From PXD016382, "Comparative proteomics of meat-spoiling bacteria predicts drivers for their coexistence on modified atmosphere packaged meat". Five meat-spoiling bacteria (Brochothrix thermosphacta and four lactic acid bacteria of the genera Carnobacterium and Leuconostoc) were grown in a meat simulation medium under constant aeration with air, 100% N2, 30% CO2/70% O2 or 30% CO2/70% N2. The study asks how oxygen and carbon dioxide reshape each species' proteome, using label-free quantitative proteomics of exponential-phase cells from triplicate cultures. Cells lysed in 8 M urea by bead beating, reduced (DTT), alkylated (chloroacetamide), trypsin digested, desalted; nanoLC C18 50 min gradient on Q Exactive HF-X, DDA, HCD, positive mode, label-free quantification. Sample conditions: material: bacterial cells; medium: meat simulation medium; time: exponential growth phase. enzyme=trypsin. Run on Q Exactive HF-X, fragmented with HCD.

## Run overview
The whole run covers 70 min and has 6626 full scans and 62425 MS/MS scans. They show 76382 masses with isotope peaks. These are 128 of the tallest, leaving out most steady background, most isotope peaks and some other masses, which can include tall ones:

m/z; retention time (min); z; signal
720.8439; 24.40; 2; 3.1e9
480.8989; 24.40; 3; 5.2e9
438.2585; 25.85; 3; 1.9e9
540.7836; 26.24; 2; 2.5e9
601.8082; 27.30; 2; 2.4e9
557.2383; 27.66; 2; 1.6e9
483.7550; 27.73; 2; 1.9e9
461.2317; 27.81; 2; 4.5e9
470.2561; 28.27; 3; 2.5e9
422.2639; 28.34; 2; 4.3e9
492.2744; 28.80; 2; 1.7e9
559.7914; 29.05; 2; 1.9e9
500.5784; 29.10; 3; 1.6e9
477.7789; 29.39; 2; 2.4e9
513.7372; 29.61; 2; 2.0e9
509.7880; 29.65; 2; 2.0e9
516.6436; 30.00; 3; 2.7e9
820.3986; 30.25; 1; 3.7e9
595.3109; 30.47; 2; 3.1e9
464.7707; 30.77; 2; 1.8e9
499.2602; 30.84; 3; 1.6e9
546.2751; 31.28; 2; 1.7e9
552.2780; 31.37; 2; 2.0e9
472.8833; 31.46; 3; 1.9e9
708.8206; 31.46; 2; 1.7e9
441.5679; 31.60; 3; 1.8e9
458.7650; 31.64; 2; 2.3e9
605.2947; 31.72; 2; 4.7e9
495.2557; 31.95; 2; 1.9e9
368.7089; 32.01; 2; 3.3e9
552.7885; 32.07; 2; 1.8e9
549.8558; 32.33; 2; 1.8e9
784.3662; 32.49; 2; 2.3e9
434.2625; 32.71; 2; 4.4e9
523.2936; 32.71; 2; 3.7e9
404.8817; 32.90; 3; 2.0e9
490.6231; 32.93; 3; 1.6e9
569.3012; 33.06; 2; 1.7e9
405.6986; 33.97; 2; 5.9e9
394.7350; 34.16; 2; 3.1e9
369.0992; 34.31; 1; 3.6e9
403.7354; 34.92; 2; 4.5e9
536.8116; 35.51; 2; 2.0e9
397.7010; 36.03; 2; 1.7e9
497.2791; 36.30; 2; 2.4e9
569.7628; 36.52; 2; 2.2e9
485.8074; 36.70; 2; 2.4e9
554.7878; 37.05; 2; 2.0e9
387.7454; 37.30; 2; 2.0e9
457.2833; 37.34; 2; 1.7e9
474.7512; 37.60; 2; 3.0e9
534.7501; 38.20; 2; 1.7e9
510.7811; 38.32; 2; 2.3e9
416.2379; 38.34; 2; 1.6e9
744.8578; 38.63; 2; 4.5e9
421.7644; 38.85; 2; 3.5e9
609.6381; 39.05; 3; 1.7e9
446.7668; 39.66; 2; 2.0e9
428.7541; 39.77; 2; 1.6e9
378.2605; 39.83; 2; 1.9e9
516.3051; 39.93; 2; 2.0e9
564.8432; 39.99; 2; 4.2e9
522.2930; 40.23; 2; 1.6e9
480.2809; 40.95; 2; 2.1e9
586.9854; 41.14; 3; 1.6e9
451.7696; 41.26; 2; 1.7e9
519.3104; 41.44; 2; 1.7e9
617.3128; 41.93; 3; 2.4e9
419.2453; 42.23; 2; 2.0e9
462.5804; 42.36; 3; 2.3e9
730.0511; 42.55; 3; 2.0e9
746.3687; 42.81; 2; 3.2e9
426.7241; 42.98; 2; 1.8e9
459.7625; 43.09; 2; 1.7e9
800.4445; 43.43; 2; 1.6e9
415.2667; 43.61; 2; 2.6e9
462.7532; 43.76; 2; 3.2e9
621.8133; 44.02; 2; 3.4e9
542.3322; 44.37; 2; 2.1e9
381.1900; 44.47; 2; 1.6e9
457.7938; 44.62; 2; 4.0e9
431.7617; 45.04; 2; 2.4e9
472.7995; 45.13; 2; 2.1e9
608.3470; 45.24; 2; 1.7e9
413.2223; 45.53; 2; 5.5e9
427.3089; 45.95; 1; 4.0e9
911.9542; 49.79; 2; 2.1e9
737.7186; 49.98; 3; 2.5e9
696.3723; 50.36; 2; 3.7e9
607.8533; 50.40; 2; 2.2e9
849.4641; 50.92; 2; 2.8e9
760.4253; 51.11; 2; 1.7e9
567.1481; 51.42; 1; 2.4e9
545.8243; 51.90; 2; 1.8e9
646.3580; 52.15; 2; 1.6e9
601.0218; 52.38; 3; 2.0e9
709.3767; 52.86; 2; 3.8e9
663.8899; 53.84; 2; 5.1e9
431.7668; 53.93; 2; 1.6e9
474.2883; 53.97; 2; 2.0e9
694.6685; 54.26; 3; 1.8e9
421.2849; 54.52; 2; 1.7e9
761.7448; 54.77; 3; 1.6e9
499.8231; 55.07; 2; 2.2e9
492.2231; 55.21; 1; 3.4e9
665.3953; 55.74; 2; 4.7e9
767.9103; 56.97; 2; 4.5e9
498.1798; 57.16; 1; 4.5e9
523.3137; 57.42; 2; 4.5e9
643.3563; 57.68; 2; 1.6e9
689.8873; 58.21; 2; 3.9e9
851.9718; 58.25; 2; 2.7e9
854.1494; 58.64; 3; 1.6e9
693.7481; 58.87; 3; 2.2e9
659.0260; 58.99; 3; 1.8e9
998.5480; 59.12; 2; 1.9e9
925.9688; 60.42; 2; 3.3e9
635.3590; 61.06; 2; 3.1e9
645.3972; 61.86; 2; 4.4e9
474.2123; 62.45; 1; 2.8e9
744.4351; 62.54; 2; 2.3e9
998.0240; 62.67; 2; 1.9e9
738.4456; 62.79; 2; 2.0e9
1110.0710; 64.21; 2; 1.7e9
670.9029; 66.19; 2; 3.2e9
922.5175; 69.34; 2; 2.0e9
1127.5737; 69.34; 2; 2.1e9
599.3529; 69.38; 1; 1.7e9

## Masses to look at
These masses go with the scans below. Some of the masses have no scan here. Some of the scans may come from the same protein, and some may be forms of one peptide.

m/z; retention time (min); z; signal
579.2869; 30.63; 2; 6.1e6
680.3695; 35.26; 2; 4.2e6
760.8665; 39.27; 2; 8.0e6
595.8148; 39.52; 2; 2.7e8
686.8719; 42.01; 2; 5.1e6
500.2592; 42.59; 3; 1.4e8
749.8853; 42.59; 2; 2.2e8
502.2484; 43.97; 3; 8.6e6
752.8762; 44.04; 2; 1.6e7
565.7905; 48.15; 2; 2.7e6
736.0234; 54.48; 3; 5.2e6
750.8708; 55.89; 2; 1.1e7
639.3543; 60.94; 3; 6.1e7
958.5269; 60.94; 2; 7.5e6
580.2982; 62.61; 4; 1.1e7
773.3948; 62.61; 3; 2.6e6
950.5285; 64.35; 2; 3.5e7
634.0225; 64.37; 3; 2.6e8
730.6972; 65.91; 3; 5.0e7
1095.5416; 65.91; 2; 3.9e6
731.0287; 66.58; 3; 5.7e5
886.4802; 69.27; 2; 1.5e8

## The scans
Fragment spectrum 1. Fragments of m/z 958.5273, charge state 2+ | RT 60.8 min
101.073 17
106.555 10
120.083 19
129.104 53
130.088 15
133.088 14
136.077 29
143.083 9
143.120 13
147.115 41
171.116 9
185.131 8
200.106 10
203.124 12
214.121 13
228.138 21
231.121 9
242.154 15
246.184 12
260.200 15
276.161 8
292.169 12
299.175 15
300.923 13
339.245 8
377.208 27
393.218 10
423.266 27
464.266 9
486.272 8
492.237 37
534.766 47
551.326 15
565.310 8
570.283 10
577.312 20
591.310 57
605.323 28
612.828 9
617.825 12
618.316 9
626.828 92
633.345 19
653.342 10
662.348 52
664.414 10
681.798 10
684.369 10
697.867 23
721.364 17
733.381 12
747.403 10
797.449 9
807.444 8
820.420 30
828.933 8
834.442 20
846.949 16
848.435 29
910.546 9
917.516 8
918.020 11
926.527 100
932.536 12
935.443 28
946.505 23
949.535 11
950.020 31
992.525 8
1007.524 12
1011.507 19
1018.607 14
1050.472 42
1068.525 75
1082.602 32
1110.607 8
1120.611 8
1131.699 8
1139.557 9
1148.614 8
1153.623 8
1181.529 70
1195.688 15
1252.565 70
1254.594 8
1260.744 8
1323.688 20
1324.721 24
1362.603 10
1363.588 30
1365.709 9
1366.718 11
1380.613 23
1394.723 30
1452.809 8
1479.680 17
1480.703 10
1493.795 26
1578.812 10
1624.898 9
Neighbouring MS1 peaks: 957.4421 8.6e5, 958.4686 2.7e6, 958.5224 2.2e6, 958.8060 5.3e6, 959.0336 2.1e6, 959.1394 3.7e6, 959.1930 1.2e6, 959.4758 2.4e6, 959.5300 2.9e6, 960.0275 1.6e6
Sequence: KYTAQEISAM(ox)ILQYLK
Estimated confidence: very strong, 99%
Fragment annotation: 147.115 is y1, 260.200 is y2, 423.266 is y3, 551.326 is y4, 664.414 is y5, 1082.602 is y9, 1195.688 is y10, 1324.721 is y11, 1452.809 is y12, 1624.898 is y14, 292.169 is b2, 393.218 is b3, 721.364 is b6, 834.442 is b7, 992.525 is b9, 1139.557 is b10, 570.283 is b10++, 626.828 is b11++, 1365.709 is b12, 1493.795 is b13, 747.403 is b13++, 828.933 is b14++, 129.104 is y1-H2O, 130.088 is y1-NH3, 1018.607 is y9-CH4SO, 1131.699 is y10-CH4SO, 1260.744 is y11-CH4SO, 617.825 is b11-H2O++, 618.316 is b11-NH3++, 820.420 is b14-NH3++, 926.527 is precursor-CH4SO++, 949.535 is precursor-H2O++, 950.020 is precursor-NH3++, 101.073 is imm. Q, 136.077 is imm. Y, 1366.718 is b12 iso1

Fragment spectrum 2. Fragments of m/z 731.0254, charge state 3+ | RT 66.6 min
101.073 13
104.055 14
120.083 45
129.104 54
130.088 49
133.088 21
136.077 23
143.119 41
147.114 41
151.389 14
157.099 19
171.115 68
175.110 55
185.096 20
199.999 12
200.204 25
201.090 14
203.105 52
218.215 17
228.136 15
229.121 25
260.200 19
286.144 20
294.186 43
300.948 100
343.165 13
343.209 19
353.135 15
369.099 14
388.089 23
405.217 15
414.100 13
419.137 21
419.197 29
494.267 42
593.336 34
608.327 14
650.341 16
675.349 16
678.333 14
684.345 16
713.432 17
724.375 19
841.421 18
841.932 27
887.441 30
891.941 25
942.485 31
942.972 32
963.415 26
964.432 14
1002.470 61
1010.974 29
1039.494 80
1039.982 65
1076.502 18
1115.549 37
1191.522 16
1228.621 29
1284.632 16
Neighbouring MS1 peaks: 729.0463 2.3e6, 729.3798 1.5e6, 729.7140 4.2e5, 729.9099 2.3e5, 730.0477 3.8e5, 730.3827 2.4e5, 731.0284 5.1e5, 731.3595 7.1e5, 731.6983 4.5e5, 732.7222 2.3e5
Sequence: LGGDDFDN(deam)KIIDYMVAEFK
Estimated confidence: strong, 90%
Fragment annotation: 147.114 is y1, 294.186 is y2, 494.267 is y4, 593.336 is y5, 724.375 is y6, 887.441 is y7, 1002.470 is y8, 1115.549 is y9, 1010.974 is y17++, 1039.494 is y18++, 171.115 is b2, 228.136 is b3, 343.165 is b4, 963.415 is b9, 1076.502 is b10, 129.104 is y1-H2O, 130.088 is y1-NH3, 405.217 is y3-H2O, 143.119 is a2, 201.090 is int AE, 229.121 is int ID, 104.055 is imm. M, 120.083 is imm. F, 136.077 is imm. Y

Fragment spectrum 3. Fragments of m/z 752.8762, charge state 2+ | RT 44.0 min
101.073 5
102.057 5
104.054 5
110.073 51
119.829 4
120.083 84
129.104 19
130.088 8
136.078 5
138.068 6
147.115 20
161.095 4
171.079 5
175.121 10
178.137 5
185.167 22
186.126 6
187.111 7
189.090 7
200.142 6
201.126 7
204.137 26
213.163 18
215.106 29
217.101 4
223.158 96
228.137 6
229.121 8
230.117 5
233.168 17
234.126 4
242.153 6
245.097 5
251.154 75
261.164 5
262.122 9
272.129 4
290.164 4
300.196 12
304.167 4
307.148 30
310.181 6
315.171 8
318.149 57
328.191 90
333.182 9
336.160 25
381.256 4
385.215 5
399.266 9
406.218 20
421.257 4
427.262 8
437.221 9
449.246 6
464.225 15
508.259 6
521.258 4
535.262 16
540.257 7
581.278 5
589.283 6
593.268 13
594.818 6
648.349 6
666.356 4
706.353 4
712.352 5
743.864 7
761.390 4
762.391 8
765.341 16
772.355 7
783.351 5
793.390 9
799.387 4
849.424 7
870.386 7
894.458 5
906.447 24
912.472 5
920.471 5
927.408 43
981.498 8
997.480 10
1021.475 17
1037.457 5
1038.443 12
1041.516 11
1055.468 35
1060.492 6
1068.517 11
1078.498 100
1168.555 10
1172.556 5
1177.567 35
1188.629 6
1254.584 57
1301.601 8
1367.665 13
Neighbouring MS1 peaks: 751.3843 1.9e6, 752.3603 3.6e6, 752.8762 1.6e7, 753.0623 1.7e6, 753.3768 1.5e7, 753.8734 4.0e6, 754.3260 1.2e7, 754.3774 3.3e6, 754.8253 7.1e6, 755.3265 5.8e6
Sequence: HIGEAGFSIEMEGK
Estimated confidence: strong, 90%
Fragment annotation: 147.115 is y1, 204.137 is y2, 333.182 is y3, 464.225 is y4, 593.268 is y5, 706.353 is y6, 793.390 is y7, 997.480 is y9, 1068.517 is y10, 1254.584 is y12, 1367.665 is y13, 251.154 is b2, 437.221 is b4, 508.259 is b5, 712.352 is b7, 799.387 is b8, 912.472 is b9, 1041.516 is b10, 521.258 is b10++, 1172.556 is b11, 1301.601 is b12, 129.104 is y1-H2O, 130.088 is y1-NH3, 186.126 is y2-H2O, 187.111 is y2-NH3, 315.171 is y3-H2O, 290.164 is b3-H2O, 894.458 is b9-H2O, 223.158 is a2, 743.864 is precursor-H2O++, 102.057 is imm. E, 104.054 is imm. M, 110.073 is imm. H, 120.083 is imm. F

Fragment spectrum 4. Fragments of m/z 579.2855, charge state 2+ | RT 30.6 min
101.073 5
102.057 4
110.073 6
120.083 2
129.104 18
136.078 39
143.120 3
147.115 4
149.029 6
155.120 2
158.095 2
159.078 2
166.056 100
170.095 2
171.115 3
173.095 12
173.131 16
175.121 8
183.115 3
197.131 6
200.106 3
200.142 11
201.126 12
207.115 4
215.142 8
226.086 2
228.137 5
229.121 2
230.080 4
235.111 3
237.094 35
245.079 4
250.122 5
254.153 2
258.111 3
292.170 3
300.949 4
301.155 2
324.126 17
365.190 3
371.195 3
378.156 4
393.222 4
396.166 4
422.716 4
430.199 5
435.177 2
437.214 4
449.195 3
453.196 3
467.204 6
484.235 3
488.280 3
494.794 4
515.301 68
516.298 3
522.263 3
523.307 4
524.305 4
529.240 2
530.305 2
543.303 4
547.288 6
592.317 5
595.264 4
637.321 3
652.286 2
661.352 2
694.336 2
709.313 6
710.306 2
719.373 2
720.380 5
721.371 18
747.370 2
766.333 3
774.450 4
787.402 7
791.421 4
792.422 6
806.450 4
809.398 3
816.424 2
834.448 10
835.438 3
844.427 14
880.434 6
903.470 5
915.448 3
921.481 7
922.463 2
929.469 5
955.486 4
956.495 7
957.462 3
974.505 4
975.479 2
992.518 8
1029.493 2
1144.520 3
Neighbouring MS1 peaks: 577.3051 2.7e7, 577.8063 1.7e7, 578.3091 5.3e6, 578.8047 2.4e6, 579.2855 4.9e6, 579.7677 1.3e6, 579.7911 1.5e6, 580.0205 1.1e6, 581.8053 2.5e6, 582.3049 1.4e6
Compared with scan 1, this peptide measures about 758.48 Da lighter. Recurring here: that scan's b2, b3, b7 and b9. Shifted by that mass: that scan's y9 to 324.126 (y3 here), y10 to 437.214 (y4 here).
Sequence: KYTAQEISAM(ox)
Estimated confidence: very strong, 99%
Fragment annotation: 166.056 is y1, 237.094 is y2, 324.126 is y3, 437.214 is y4, 292.170 is b2, 393.222 is b3, 592.317 is b5, 834.448 is b7, 921.481 is b8, 992.518 is b9, 173.095 is y2-CH4SO, 903.470 is b8-H2O, 974.505 is b9-H2O, 806.450 is a7, 547.288 is precursor-CH4SO++, 301.155 is int TAQ, 371.195 is int QEI, 430.199 is int TAQE, 101.073 is imm. Q, 102.057 is imm. E, 136.078 is imm. Y

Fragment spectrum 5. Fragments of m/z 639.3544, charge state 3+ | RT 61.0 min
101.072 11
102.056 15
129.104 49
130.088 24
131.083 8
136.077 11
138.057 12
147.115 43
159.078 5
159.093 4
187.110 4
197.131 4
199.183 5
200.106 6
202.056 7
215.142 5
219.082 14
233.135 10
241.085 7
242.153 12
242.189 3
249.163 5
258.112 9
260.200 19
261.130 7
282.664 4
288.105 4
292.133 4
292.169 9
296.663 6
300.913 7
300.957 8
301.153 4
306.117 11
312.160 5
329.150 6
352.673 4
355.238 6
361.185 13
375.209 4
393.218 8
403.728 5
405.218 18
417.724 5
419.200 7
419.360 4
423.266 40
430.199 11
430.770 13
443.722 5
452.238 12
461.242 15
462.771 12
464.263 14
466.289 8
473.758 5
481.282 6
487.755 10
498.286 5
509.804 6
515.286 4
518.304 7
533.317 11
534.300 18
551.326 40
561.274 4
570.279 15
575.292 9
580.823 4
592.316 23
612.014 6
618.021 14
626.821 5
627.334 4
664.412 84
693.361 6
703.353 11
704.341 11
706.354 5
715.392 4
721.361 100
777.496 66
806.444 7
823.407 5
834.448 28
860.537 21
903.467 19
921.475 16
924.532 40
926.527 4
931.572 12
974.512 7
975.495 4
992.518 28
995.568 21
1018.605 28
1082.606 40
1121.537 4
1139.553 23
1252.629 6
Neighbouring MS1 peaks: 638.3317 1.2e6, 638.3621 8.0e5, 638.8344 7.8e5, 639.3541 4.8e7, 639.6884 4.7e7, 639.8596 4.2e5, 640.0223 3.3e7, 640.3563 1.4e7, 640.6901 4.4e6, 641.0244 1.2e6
Same neutral mass as scan 1, in a different charge state and at about the same time. Recurring here: that scan's b10++, b11++, y1, y2, y3, y4, y5 and y9.
Sequence: KYTAQEISAM(ox)ILQYLK
Estimated confidence: very strong, 99%
Fragment annotation: 147.115 is y1, 260.200 is y2, 423.266 is y3, 551.326 is y4, 664.412 is y5, 777.496 is y6, 924.532 is y7, 462.771 is y7++, 995.568 is y8, 498.286 is y8++, 1082.606 is y9, 292.169 is b2, 393.218 is b3, 592.316 is b5, 296.663 is b5++, 721.361 is b6, 361.185 is b6++, 834.448 is b7, 417.724 is b7++, 921.475 is b8, 461.242 is b8++, 992.518 is b9, 1139.553 is b10, 570.279 is b10++, 1252.629 is b11, 626.821 is b11++, 129.104 is y1-H2O, 130.088 is y1-NH3, 242.189 is y2-H2O, 533.317 is y4-H2O, 534.300 is y4-NH3, 860.537 is y7-CH4SO, 430.770 is y7-CH4SO++, 931.572 is y8-CH4SO, 466.289 is y8-CH4SO++, 1018.605 is y9-CH4SO, 375.209 is b3-H2O, 575.292 is b5-NH3, 703.353 is b6-H2O, 704.341 is b6-NH3, 352.673 is b6-NH3++, 903.467 is b8-H2O, 452.238 is b8-H2O++, 974.512 is b9-H2O, 975.495 is b9-NH3, 487.755 is b9-H2O++, 1121.537 is b10-H2O, 561.274 is b10-H2O++, 693.361 is a6, 618.021 is precursor-CH4SO+++, 131.083 is int SA-CO, 159.078 is int SA, 200.106 is int AQ, 219.082 is int AM(ox), 233.135 is int M(ox)I-CO, 242.153 is int LQ, 258.112 is int QE, 261.130 is int M(ox)I, 288.105 is int SAM(ox)-H2O, 292.133 is int QY, 301.153 is int TAQ, 306.117 is int SAM(ox), 329.150 is int AQE, 355.238 is int ILQ, 405.218 is int LQY, 419.200 is int ISAM(ox), 430.199 is int TAQE, 518.304 is int ILQY, 101.072 is imm. Q, 102.056 is imm. E, 136.077 is imm. Y

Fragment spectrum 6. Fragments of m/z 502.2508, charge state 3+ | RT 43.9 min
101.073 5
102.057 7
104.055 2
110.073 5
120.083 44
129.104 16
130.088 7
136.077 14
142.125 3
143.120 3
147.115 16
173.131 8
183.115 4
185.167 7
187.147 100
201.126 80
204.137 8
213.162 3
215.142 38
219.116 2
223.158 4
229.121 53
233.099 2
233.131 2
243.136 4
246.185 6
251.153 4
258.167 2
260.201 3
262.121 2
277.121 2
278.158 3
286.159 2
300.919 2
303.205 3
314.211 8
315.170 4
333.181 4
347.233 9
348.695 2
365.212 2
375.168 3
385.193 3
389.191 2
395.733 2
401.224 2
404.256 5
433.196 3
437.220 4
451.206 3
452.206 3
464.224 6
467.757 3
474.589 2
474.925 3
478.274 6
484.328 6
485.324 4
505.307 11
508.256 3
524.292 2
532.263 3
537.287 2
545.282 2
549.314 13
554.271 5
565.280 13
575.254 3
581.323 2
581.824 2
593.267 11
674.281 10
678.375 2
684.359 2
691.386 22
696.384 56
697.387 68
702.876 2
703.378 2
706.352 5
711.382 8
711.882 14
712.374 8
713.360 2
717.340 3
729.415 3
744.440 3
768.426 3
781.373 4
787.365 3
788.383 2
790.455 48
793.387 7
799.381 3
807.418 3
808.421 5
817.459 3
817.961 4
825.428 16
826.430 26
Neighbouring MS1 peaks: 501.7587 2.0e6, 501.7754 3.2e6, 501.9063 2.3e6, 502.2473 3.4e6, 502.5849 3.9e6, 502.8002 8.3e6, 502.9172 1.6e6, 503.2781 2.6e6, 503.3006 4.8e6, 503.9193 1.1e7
Same neutral mass as scan 3, in a different charge state and at about the same time. Recurring here: scan 3's b8, y1, y2, y3, y4, y5, y6 and y7.
Sequence: HIGEAGFSIEMEGK
Estimated confidence: very strong, 99%
Fragment annotation: 147.115 is y1, 204.137 is y2, 333.181 is y3, 464.224 is y4, 593.267 is y5, 706.352 is y6, 793.387 is y7, 251.153 is b2, 437.220 is b4, 219.116 is b4++, 508.256 is b5, 565.280 is b6, 799.381 is b8, 129.104 is y1-H2O, 130.088 is y1-NH3, 315.170 is y3-H2O, 575.254 is y5-H2O, 781.373 is b8-H2O, 223.158 is a2, 537.287 is a6, 102.057 is imm. E, 104.055 is imm. M, 110.073 is imm. H, 120.083 is imm. F

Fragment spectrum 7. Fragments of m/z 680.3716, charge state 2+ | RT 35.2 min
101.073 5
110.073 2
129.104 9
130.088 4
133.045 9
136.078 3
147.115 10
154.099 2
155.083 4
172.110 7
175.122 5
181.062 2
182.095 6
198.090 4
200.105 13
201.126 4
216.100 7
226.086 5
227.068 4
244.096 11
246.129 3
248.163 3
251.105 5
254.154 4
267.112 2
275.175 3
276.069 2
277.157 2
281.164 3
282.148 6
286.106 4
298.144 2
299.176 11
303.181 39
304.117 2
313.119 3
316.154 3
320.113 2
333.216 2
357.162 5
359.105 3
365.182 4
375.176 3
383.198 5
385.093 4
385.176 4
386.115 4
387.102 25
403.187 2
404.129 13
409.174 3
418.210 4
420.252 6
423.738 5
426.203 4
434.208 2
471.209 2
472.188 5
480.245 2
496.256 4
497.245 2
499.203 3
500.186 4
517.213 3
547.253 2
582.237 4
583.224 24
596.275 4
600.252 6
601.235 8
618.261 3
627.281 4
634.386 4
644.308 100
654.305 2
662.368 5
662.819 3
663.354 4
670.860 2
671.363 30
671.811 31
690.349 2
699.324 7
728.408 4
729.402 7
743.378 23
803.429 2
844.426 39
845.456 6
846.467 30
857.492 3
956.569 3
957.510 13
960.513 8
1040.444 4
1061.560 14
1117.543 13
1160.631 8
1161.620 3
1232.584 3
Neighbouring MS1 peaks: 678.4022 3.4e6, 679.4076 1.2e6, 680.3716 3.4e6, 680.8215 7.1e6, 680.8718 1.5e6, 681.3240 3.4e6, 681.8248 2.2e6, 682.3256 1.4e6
Sequence: QAVTNPN(deam)TISSVK
Estimated confidence: very strong, 98%
Fragment annotation: 147.115 is y1, 333.216 is y3, 420.252 is y4, 634.386 is y6, 846.467 is y8, 423.738 is y8++, 960.513 is y9, 1061.560 is y10, 1160.631 is y11, 200.105 is b2, 299.176 is b3, 129.104 is y1-H2O, 130.088 is y1-NH3, 182.095 is b2-H2O, 281.164 is b3-H2O, 282.148 is b3-NH3, 383.198 is b4-NH3, 496.256 is b5-H2O, 497.245 is b5-NH3, 101.073 is a1, 172.110 is a2, 671.363 is precursor-H2O++

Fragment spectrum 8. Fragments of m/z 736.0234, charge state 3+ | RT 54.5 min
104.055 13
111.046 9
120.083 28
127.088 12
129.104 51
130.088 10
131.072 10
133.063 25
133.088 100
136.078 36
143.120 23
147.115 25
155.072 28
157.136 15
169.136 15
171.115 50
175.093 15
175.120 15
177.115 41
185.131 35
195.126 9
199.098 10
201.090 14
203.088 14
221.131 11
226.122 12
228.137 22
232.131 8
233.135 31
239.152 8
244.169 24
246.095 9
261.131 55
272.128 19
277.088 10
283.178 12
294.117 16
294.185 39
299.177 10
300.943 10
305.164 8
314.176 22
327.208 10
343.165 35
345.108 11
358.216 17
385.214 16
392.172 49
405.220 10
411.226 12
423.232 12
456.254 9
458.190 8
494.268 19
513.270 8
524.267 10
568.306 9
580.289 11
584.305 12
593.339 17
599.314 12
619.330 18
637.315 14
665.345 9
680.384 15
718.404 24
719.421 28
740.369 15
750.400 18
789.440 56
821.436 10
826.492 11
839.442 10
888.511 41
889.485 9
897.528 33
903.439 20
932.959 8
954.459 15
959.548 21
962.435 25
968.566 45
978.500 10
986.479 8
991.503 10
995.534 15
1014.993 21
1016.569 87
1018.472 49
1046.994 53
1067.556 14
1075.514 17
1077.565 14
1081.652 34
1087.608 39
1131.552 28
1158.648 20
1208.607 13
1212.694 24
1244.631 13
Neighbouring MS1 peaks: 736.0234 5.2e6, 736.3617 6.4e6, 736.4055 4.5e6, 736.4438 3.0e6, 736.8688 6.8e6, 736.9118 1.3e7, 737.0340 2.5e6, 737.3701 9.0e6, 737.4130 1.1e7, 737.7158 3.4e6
Relative to scan 2, this peptide measures about 14.99 Da heavier. The peaks in common include that scan's b2, b3, b4, y1, y2, y4 and y5. Moved by the same mass, divided by the ion's charge: that scan's y18++ to 1046.994.
Sequence: LGGDDFDNKIIDYM(ox)VAEFK
Estimated confidence: strong, 90%
Fragment annotation: 147.115 is y1, 294.185 is y2, 423.232 is y3, 494.268 is y4, 593.339 is y5, 740.369 is y6, 903.439 is y7, 1018.472 is y8, 1131.552 is y9, 1244.631 is y10, 1046.994 is y18++, 171.115 is b2, 228.137 is b3, 343.165 is b4, 458.190 is b5, 962.435 is b9, 1075.514 is b10, 129.104 is y1-H2O, 130.088 is y1-NH3, 405.220 is y3-H2O, 839.442 is y7-CH4SO, 1067.556 is y9-CH4SO, 1014.993 is y18-CH4SO++, 143.120 is a2, 345.108 is int GGDD, 104.055 is imm. M, 120.083 is imm. F, 136.078 is imm. Y
Probably mixed in: IAEAAGAVAVMALER, charge 2, m/z 736.41; its peaks: 175.120 is y1, 185.131 is b2, 314.176 is b3, 385.214 is b4, 456.254 is b5, 513.270 is b6, 619.330 is y5, 718.404 is y6, 789.440 is y7, 888.511 is y8, 959.548 is y9, 1016.569 is y10, 1087.608 is y11, 1158.648 is y12

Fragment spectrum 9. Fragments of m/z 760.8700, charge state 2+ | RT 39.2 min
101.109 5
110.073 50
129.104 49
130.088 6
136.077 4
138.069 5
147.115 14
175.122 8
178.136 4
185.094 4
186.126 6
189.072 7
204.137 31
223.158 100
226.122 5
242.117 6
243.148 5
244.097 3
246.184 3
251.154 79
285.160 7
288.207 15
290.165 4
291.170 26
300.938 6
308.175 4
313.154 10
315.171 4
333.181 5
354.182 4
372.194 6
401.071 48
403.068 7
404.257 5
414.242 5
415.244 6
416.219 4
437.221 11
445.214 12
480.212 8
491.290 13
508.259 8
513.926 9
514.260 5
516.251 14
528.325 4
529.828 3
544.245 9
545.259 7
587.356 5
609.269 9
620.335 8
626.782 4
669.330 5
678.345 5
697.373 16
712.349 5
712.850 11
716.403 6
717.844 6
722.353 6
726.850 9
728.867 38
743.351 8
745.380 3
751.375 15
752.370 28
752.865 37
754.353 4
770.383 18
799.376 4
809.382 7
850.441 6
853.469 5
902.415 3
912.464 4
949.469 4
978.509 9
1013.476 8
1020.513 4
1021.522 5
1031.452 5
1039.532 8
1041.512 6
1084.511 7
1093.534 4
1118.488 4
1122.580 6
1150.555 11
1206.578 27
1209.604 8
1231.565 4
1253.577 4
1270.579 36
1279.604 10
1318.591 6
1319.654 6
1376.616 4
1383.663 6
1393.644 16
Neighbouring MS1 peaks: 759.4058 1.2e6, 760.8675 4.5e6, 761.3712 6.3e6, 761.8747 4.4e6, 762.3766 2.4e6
Against scan 3, this peptide measures about 15.99 Da heavier. Shared peaks include that scan's b5, b7, b8, b9, b10, y1, y2 and y3. Shifted by that mass: scan 3's y5 to 609.269, y6 to 722.353, y7 to 809.382, y9 to 1013.476, y10 to 1084.511.
Sequence: HIGEAGFSIEM(ox)EGK
Estimated confidence: very strong, 99%
Fragment annotation: 147.115 is y1, 204.137 is y2, 333.181 is y3, 609.269 is y5, 722.353 is y6, 809.382 is y7, 1013.476 is y9, 1084.511 is y10, 1270.579 is y12, 1383.663 is y13, 251.154 is b2, 308.175 is b3, 437.221 is b4, 508.259 is b5, 712.349 is b7, 799.376 is b8, 912.464 is b9, 1041.512 is b10, 129.104 is y1-H2O, 130.088 is y1-NH3, 186.126 is y2-H2O, 315.171 is y3-H2O, 416.219 is y4-CH4SO, 745.380 is y7-CH4SO, 949.469 is y9-CH4SO, 1020.513 is y10-CH4SO, 1206.578 is y12-CH4SO, 626.782 is y12-H2O++, 290.165 is b3-H2O, 223.158 is a2, 728.867 is precursor-CH4SO++, 101.109 is imm. K, 110.073 is imm. H

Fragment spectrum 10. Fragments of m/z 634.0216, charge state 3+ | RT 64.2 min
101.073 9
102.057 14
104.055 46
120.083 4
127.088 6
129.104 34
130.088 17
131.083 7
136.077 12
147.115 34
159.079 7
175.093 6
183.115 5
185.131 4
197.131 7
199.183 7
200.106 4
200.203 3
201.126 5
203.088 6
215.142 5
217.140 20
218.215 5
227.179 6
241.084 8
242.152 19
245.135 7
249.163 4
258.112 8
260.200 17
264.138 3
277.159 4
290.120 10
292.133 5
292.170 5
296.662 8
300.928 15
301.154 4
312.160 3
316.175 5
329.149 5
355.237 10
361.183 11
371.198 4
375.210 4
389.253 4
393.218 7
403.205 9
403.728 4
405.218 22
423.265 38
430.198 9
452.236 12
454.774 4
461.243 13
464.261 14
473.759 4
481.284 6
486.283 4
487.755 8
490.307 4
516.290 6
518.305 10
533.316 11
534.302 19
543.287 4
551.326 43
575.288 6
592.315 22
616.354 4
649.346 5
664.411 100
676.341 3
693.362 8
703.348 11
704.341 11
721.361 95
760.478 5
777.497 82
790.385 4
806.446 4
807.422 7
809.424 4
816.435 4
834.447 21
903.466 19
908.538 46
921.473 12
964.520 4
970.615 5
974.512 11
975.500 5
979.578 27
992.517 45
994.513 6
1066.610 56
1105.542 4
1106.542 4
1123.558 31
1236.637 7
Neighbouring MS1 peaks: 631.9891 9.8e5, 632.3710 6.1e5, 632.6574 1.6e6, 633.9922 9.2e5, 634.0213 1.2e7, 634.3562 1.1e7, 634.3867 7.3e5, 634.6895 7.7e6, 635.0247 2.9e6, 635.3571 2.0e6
Compared with scan 1, this peptide measures about 16.00 Da lighter. Recurring here: scan 1's b6, b7, b9, y1, y2, y3, y4 and y5. Shifted by that mass: scan 1's b10 to 1123.558, y9 to 1066.610.
Sequence: KYTAQEISAMILQYLK
Estimated confidence: very strong, 99%
Fragment annotation: 147.115 is y1, 260.200 is y2, 423.265 is y3, 551.326 is y4, 664.411 is y5, 777.497 is y6, 389.253 is y6++, 908.538 is y7, 454.774 is y7++, 979.578 is y8, 1066.610 is y9, 292.170 is b2, 393.218 is b3, 464.261 is b4, 592.315 is b5, 296.662 is b5++, 721.361 is b6, 361.183 is b6++, 834.447 is b7, 921.473 is b8, 461.243 is b8++, 992.517 is b9, 1123.558 is b10, 1236.637 is b11, 129.104 is y1-H2O, 130.088 is y1-NH3, 533.316 is y4-H2O, 534.302 is y4-NH3, 375.210 is b3-H2O, 575.288 is b5-NH3, 703.348 is b6-H2O, 816.435 is b7-H2O, 903.466 is b8-H2O, 452.236 is b8-H2O++, 974.512 is b9-H2O, 975.500 is b9-NH3, 487.755 is b9-H2O++, 1105.542 is b10-H2O, 1106.542 is b10-NH3, 693.362 is a6, 806.446 is a7, 964.520 is a9, 131.083 is int SA-CO, 159.079 is int SA, 175.093 is int AM-CO, 183.115 is int IS-H2O, 199.183 is int IL-CO, 200.106 is int AQ, 201.126 is int IS, 203.088 is int AM, 217.140 is int MI-CO, 227.179 is int IL, 242.152 is int LQ, 245.135 is int MI, 249.163 is int YL-CO, 258.112 is int QE, 264.138 is int QY-CO, 277.159 is int YL, 290.120 is int SAM, 292.133 is int QY, 301.154 is int TAQ, 316.175 is int AMI, 329.149 is int AQE, 355.237 is int ILQ, 371.198 is int QEI, 403.205 is int ISAM, 405.218 is int LQY, 430.198 is int TAQE, 486.283 is int MILQ, 518.305 is int ILQY, 101.073 is imm. Q, 102.057 is imm. E, 104.055 is imm. M, 136.077 is imm. Y

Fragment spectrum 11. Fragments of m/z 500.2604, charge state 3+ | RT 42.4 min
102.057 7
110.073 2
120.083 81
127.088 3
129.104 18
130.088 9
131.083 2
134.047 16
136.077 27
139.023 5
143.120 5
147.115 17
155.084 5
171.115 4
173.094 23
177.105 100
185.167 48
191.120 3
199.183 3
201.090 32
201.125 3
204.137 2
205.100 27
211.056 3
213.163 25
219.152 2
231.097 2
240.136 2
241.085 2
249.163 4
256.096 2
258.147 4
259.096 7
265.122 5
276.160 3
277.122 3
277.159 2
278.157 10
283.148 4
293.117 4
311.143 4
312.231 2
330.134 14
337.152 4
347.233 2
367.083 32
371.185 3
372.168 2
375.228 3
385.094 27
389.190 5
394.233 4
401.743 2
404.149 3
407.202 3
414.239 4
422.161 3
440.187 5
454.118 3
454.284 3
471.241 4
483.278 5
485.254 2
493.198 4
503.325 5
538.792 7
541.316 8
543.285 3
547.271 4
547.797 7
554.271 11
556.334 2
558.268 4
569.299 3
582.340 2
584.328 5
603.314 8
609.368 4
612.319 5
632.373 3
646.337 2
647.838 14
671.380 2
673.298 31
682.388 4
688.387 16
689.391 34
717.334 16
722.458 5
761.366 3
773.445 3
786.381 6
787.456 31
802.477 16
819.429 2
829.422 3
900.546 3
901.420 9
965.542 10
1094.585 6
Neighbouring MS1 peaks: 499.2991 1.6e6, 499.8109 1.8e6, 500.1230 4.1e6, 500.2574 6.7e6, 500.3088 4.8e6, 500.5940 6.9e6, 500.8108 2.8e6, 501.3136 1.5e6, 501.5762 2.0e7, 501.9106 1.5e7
Sequence: GFAEEYLGEKVEK
Estimated confidence: very strong, 99%
Fragment annotation: 147.115 is y1, 276.160 is y2, 375.228 is y3, 503.325 is y4, 632.373 is y5, 689.391 is y6, 802.477 is y7, 401.743 is y7++, 965.542 is y8, 483.278 is y8++, 1094.585 is y9, 547.797 is y9++, 612.319 is y10++, 647.838 is y11++, 205.100 is b2, 129.104 is y1-H2O, 130.088 is y1-NH3, 258.147 is y2-H2O, 671.380 is y6-H2O, 538.792 is y9-H2O++, 603.314 is y10-H2O++, 177.105 is a2, 143.120 is int LG-CO, 171.115 is int LG, 173.094 is int AE-CO, 201.090 is int AE, 241.085 is int EE-H2O, 249.163 is int YL-CO, 259.096 is int EE, 265.122 is int EY-CO, 277.159 is int YL, 293.117 is int EY, 330.134 is int AEE, 404.149 is int EEY-H2O, 414.239 is int GEKV, 422.161 is int EEY, 493.198 is int AEEY, 102.057 is imm. E, 120.083 is imm. F, 136.077 is imm. Y
Probably mixed in: VIVFSHLGK, charge 2, m/z 500.31; its peaks: 204.137 is y2, 213.163 is b2, 312.231 is b3, 454.284 is y4, 541.316 is y5, 688.387 is y6, 787.456 is y7, 900.546 is y8

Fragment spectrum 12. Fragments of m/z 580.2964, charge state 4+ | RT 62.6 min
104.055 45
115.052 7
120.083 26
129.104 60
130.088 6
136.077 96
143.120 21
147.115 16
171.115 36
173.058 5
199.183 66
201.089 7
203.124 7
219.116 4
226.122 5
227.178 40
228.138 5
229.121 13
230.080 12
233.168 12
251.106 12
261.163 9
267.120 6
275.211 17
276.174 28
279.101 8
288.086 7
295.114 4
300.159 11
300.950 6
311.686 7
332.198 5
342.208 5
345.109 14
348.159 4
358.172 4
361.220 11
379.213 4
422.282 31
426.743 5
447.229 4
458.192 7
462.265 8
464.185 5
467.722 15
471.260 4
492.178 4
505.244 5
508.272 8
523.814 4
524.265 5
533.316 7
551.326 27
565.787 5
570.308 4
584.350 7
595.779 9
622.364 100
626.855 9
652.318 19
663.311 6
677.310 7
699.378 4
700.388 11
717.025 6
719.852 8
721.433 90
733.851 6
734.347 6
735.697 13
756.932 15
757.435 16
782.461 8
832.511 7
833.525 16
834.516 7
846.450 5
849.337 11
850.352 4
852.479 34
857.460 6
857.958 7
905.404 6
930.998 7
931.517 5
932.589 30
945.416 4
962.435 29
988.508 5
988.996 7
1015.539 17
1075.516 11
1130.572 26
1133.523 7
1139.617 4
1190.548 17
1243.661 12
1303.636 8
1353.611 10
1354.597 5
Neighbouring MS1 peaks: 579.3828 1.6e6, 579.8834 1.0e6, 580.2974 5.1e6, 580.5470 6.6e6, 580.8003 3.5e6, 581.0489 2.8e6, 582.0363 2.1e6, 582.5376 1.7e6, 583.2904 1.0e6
Relative to scan 8, the neutral mass is about 112.11 Da heavier. Recurring here: that scan's b2, b3, b5, b9, b10 and y1. Moved by the same mass: that scan's y6 to 852.479 (y7 here), y7 to 1015.539 (y8 here), y8 to 1130.572 (y9 here), y9 to 1243.661 (y10 here).
Sequence: LGGDDFDNKIIDYMVAEFKK
Estimated confidence: very strong, 99%
Fragment annotation: 147.115 is y1, 275.211 is y2, 422.282 is y3, 551.326 is y4, 622.364 is y5, 311.686 is y5++, 721.433 is y6, 361.220 is y6++, 852.479 is y7, 426.743 is y7++, 1015.539 is y8, 508.272 is y8++, 1130.572 is y9, 565.787 is y9++, 1243.661 is y10, 857.460 is y14++, 930.998 is y15++, 988.508 is y16++, 735.697 is y19+++, 171.115 is b2, 228.138 is b3, 458.192 is b5, 962.435 is b9, 1075.516 is b10, 1303.636 is b12, 652.318 is b12++, 733.851 is b13++, 129.104 is y1-H2O, 130.088 is y1-NH3, 533.316 is y4-H2O, 945.416 is b9-NH3, 143.120 is a2, 115.052 is int GG, 173.058 is int GD, 199.183 is int II-CO, 201.089 is int AE, 227.178 is int II, 229.121 is int ID, 230.080 is int DN, 251.106 is int DY-CO, 267.120 is int YM-CO, 276.174 is int FK, 279.101 is int DY, 288.086 is int GDD, 295.114 is int YM, 300.159 is int VAE, 342.208 is int IID, 345.109 is int GGDD, 348.159 is int AEF, 447.229 is int VAEF, 471.260 is int DNKI, 492.178 is int DFDN, 505.244 is int FDNK, 104.055 is imm. M, 120.083 is imm. F, 136.077 is imm. Y, 734.347 is b13++ iso1, 857.958 is y14++ iso1

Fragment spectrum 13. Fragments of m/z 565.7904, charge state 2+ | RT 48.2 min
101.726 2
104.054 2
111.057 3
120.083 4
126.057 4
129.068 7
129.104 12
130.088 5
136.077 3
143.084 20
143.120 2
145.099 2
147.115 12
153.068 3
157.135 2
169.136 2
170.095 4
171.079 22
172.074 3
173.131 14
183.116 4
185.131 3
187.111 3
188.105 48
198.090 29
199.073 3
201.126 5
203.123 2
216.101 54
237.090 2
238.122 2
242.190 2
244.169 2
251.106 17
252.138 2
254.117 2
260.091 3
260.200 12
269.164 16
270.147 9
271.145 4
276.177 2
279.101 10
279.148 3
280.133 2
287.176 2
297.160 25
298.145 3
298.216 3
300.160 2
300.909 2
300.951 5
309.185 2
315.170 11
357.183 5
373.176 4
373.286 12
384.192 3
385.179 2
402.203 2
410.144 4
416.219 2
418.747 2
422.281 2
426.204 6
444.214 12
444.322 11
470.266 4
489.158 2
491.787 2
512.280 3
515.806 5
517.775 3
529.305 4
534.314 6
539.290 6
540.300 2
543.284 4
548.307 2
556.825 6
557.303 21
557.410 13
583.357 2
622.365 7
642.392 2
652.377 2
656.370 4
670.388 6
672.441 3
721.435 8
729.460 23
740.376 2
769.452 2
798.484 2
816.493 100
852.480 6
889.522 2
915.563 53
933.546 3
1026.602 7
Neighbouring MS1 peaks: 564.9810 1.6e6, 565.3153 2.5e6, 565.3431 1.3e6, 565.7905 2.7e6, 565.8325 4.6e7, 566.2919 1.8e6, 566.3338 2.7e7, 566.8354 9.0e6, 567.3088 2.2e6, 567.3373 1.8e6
Relative to scan 12, the neutral mass is about 1187.59 Da lighter. Shared peaks include scan 12's y1, y3, y5, y6 and y7.
Sequence: DYMVAEFKK
Estimated confidence: weak, 60%
Fragment annotation: 147.115 is y1, 422.281 is y3, 622.365 is y5, 721.435 is y6, 852.480 is y7, 279.101 is b2, 410.144 is b3, 129.104 is y1-H2O, 130.088 is y1-NH3, 251.106 is a2, 104.054 is imm. M, 120.083 is imm. F, 136.077 is imm. Y

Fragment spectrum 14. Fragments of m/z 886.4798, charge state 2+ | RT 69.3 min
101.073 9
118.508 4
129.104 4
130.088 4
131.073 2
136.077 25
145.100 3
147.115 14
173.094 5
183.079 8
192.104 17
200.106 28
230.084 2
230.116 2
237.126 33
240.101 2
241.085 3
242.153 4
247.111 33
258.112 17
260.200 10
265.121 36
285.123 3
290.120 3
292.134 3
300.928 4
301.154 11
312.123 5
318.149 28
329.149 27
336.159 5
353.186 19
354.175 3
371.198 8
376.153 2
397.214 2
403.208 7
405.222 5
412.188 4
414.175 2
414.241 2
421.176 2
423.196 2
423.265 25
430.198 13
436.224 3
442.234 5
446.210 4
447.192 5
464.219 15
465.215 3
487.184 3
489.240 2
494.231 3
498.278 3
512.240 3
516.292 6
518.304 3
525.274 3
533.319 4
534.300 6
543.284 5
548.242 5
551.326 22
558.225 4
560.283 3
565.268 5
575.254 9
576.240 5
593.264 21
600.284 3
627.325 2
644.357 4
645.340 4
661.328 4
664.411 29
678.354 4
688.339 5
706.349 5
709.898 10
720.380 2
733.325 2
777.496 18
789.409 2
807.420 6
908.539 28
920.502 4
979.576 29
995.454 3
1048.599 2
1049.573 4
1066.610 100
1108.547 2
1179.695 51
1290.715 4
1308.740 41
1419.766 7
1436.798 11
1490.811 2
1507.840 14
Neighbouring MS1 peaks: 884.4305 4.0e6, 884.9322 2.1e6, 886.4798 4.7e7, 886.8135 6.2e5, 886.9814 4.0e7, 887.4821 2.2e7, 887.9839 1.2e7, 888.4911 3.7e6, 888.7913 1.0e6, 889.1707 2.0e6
Against scan 10, the neutral mass is about 128.10 Da lighter. Shared peaks include that scan's y2, y3, y4, y5, y6, y7, y8 and y9. Shifted by that mass: scan 10's b3 to 265.121 (b2 here), b4 to 336.159 (b3 here), b5 to 464.219 (b4 here), b6 to 593.264 (b5 here), b7 to 706.349 (b6 here).
Sequence: YTAQEISAMILQYLK
Estimated confidence: very strong, 99%
Fragment annotation: 147.115 is y1, 260.200 is y2, 423.265 is y3, 551.326 is y4, 664.411 is y5, 777.496 is y6, 908.539 is y7, 979.576 is y8, 1066.610 is y9, 1179.695 is y10, 1308.740 is y11, 1436.798 is y12, 1507.840 is y13, 265.121 is b2, 336.159 is b3, 464.219 is b4, 593.264 is b5, 706.349 is b6, 995.454 is b9, 1108.547 is b10, 129.104 is y1-H2O, 130.088 is y1-NH3, 534.300 is y4-NH3, 1048.599 is y9-H2O, 1049.573 is y9-NH3, 1419.766 is y12-NH3, 709.898 is y12-H2O++, 1490.811 is y13-NH3, 247.111 is b2-H2O, 318.149 is b3-H2O, 446.210 is b4-H2O, 447.192 is b4-NH3, 575.254 is b5-H2O, 576.240 is b5-NH3, 688.339 is b6-H2O, 237.126 is a2, 436.224 is a4, 565.268 is a5, 678.354 is a6, 145.100 is int TA-CO, 173.094 is int TA, 200.106 is int AQ, 230.116 is int QE-CO, 240.101 is int QE-H2O, 242.153 is int LQ, 258.112 is int QE, 290.120 is int SAM, 292.134 is int QY, 301.154 is int TAQ, 329.149 is int AQE, 353.186 is int QEI-H2O, 371.198 is int QEI, 403.208 is int ISAM, 430.198 is int TAQE, 442.234 is int AQEI, 518.304 is int ILQY, 101.073 is imm. Q, 136.077 is imm. Y

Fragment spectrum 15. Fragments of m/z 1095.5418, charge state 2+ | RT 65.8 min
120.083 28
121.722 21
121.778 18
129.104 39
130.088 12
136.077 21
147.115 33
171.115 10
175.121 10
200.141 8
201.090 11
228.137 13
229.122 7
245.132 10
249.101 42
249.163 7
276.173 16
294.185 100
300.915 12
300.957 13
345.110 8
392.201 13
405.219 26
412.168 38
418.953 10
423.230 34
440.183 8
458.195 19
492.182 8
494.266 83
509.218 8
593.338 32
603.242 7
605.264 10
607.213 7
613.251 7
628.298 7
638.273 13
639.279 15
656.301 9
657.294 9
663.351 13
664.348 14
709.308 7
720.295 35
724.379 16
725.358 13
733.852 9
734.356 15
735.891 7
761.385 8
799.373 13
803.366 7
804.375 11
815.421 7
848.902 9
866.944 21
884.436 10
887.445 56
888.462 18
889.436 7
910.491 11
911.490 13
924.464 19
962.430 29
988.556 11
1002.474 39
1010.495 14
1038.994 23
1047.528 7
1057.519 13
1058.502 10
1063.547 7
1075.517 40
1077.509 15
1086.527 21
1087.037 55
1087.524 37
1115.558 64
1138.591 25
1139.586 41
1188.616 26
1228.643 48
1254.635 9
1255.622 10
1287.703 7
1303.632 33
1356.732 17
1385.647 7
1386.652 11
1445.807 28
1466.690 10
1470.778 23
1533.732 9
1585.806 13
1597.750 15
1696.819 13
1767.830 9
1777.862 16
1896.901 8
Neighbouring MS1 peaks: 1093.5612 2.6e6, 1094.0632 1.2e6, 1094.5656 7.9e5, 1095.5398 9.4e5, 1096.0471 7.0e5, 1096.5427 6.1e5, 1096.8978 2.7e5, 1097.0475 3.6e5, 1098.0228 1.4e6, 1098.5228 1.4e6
Compared with scan 2, this peptide measures about 0.99 Da lighter. Shared peaks include scan 2's y1, y2, y4, y5, y6, y7, y8 and y9. Moved by the same mass, divided by the ion's charge: scan 2's b9 to 962.430, b10 to 1075.517, y17++ to 1010.495, y18++ to 1038.994.
Sequence: LGGDDFDNKIIDYMVAEFK
Estimated confidence: very strong, 99%
Fragment annotation: 147.115 is y1, 294.185 is y2, 423.230 is y3, 494.266 is y4, 593.338 is y5, 724.379 is y6, 887.445 is y7, 1002.474 is y8, 1115.558 is y9, 1228.643 is y10, 1356.732 is y11, 1470.778 is y12, 735.891 is y12++, 1585.806 is y13, 866.944 is y14++, 924.464 is y15++, 1010.495 is y17++, 1038.994 is y18++, 171.115 is b2, 228.137 is b3, 458.195 is b5, 605.264 is b6, 720.295 is b7, 962.430 is b9, 1075.517 is b10, 1188.616 is b11, 1303.632 is b12, 1466.690 is b13, 733.852 is b13++, 1597.750 is b14, 799.373 is b14++, 1696.819 is b15, 848.902 is b15++, 1767.830 is b16, 884.436 is b16++, 1896.901 is b17, 129.104 is y1-H2O, 130.088 is y1-NH3, 276.173 is y2-H2O, 405.219 is y3-H2O, 440.183 is b5-H2O, 1057.519 is b10-H2O, 1058.502 is b10-NH3, 200.141 is a3, 1047.528 is a10, 1086.527 is precursor-H2O++, 1087.037 is precursor-NH3++, 201.090 is int AE, 229.122 is int ID, 345.110 is int GGDD, 492.182 is int DFDN, 120.083 is imm. F, 136.077 is imm. Y, 734.356 is b13++ iso1

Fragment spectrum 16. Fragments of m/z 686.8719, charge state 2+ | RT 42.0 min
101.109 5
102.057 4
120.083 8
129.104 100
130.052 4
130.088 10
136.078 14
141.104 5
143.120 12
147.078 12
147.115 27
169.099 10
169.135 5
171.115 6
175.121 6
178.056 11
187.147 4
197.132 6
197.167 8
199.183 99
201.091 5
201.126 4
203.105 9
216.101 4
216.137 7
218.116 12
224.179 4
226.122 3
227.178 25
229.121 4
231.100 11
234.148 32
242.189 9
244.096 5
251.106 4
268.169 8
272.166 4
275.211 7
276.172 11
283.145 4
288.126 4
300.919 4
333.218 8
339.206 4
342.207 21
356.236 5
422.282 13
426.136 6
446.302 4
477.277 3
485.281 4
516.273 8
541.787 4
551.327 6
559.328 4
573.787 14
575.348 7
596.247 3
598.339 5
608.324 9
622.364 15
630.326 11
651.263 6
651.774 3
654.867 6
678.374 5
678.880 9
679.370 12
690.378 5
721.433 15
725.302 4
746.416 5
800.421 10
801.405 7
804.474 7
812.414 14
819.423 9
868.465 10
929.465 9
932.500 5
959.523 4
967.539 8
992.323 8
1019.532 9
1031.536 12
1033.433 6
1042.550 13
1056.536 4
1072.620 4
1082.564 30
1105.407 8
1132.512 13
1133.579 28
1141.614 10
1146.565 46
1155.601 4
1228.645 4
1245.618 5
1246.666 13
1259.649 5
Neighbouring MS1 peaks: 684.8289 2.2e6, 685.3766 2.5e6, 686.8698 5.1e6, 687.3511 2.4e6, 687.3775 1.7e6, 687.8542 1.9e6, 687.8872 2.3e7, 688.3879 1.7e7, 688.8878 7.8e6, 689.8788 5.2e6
Relative to scan 12, the neutral mass is about 945.43 Da lighter. The peaks in common include that scan's y1, y2, y3, y4, y5 and y6.
Sequence: IIDYM(ox)VAEFKK
Estimated confidence: very strong, 99%
Fragment annotation: 147.115 is y1, 275.211 is y2, 422.282 is y3, 551.327 is y4, 622.364 is y5, 721.433 is y6, 868.465 is y7, 1031.536 is y8, 516.273 is y8++, 1146.565 is y9, 573.787 is y9++, 1259.649 is y10, 630.326 is y10++, 227.178 is b2, 342.207 is b3, 129.104 is y1-H2O, 130.088 is y1-NH3, 804.474 is y7-CH4SO, 967.539 is y8-CH4SO, 1082.564 is y9-CH4SO, 541.787 is y9-CH4SO++, 199.183 is a2, 654.867 is precursor-CH4SO++, 426.136 is int DYM(ox), 101.109 is imm. K, 102.057 is imm. E, 120.083 is imm. F, 136.078 is imm. Y

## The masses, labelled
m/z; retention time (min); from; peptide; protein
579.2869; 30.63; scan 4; KYTAQEISAM(ox); dnaK
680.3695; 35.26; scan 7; QAVTNPN(deam)TISSVK; dnaK
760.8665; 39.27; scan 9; HIGEAGFSIEM(ox)EGK; dnaK
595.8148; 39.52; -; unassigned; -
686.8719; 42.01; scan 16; IIDYM(ox)VAEFKK; dnaK
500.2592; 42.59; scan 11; GFAEEYLGEKVEK; dnaK
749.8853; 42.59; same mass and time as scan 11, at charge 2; GFAEEYLGEKVEK; dnaK
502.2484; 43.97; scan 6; HIGEAGFSIEMEGK; dnaK
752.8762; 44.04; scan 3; HIGEAGFSIEMEGK; dnaK
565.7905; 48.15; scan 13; DYMVAEFKK (uncertain); dnaK, if the peptide is right
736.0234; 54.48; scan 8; LGGDDFDNKIIDYM(ox)VAEFK; dnaK
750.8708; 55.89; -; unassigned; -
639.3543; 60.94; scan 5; KYTAQEISAM(ox)ILQYLK; dnaK
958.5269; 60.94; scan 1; KYTAQEISAM(ox)ILQYLK; dnaK
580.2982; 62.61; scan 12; LGGDDFDNKIIDYMVAEFKK; dnaK
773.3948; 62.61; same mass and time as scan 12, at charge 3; LGGDDFDNKIIDYMVAEFKK; dnaK
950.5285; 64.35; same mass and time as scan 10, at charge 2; KYTAQEISAMILQYLK; dnaK
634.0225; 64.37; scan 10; KYTAQEISAMILQYLK; dnaK
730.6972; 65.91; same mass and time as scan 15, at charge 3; LGGDDFDNKIIDYMVAEFK; dnaK
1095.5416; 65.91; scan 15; LGGDDFDNKIIDYMVAEFK; dnaK
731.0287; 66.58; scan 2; LGGDDFDN(deam)KIIDYMVAEFK; dnaK
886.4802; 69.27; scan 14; YTAQEISAMILQYLK; dnaK

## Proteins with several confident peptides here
- Scans 1, 2, 3, 4, 5, 6, 7, 8, 9, 10, 11, 12, 14, 15 and 16: 9 peptides of Chaperone protein DnaK (dnaK, A0AAW9JWT8). These scans cover residues 56-68, 70-112 and 198-217 of its 610 residues. Scan 13 may belong here too.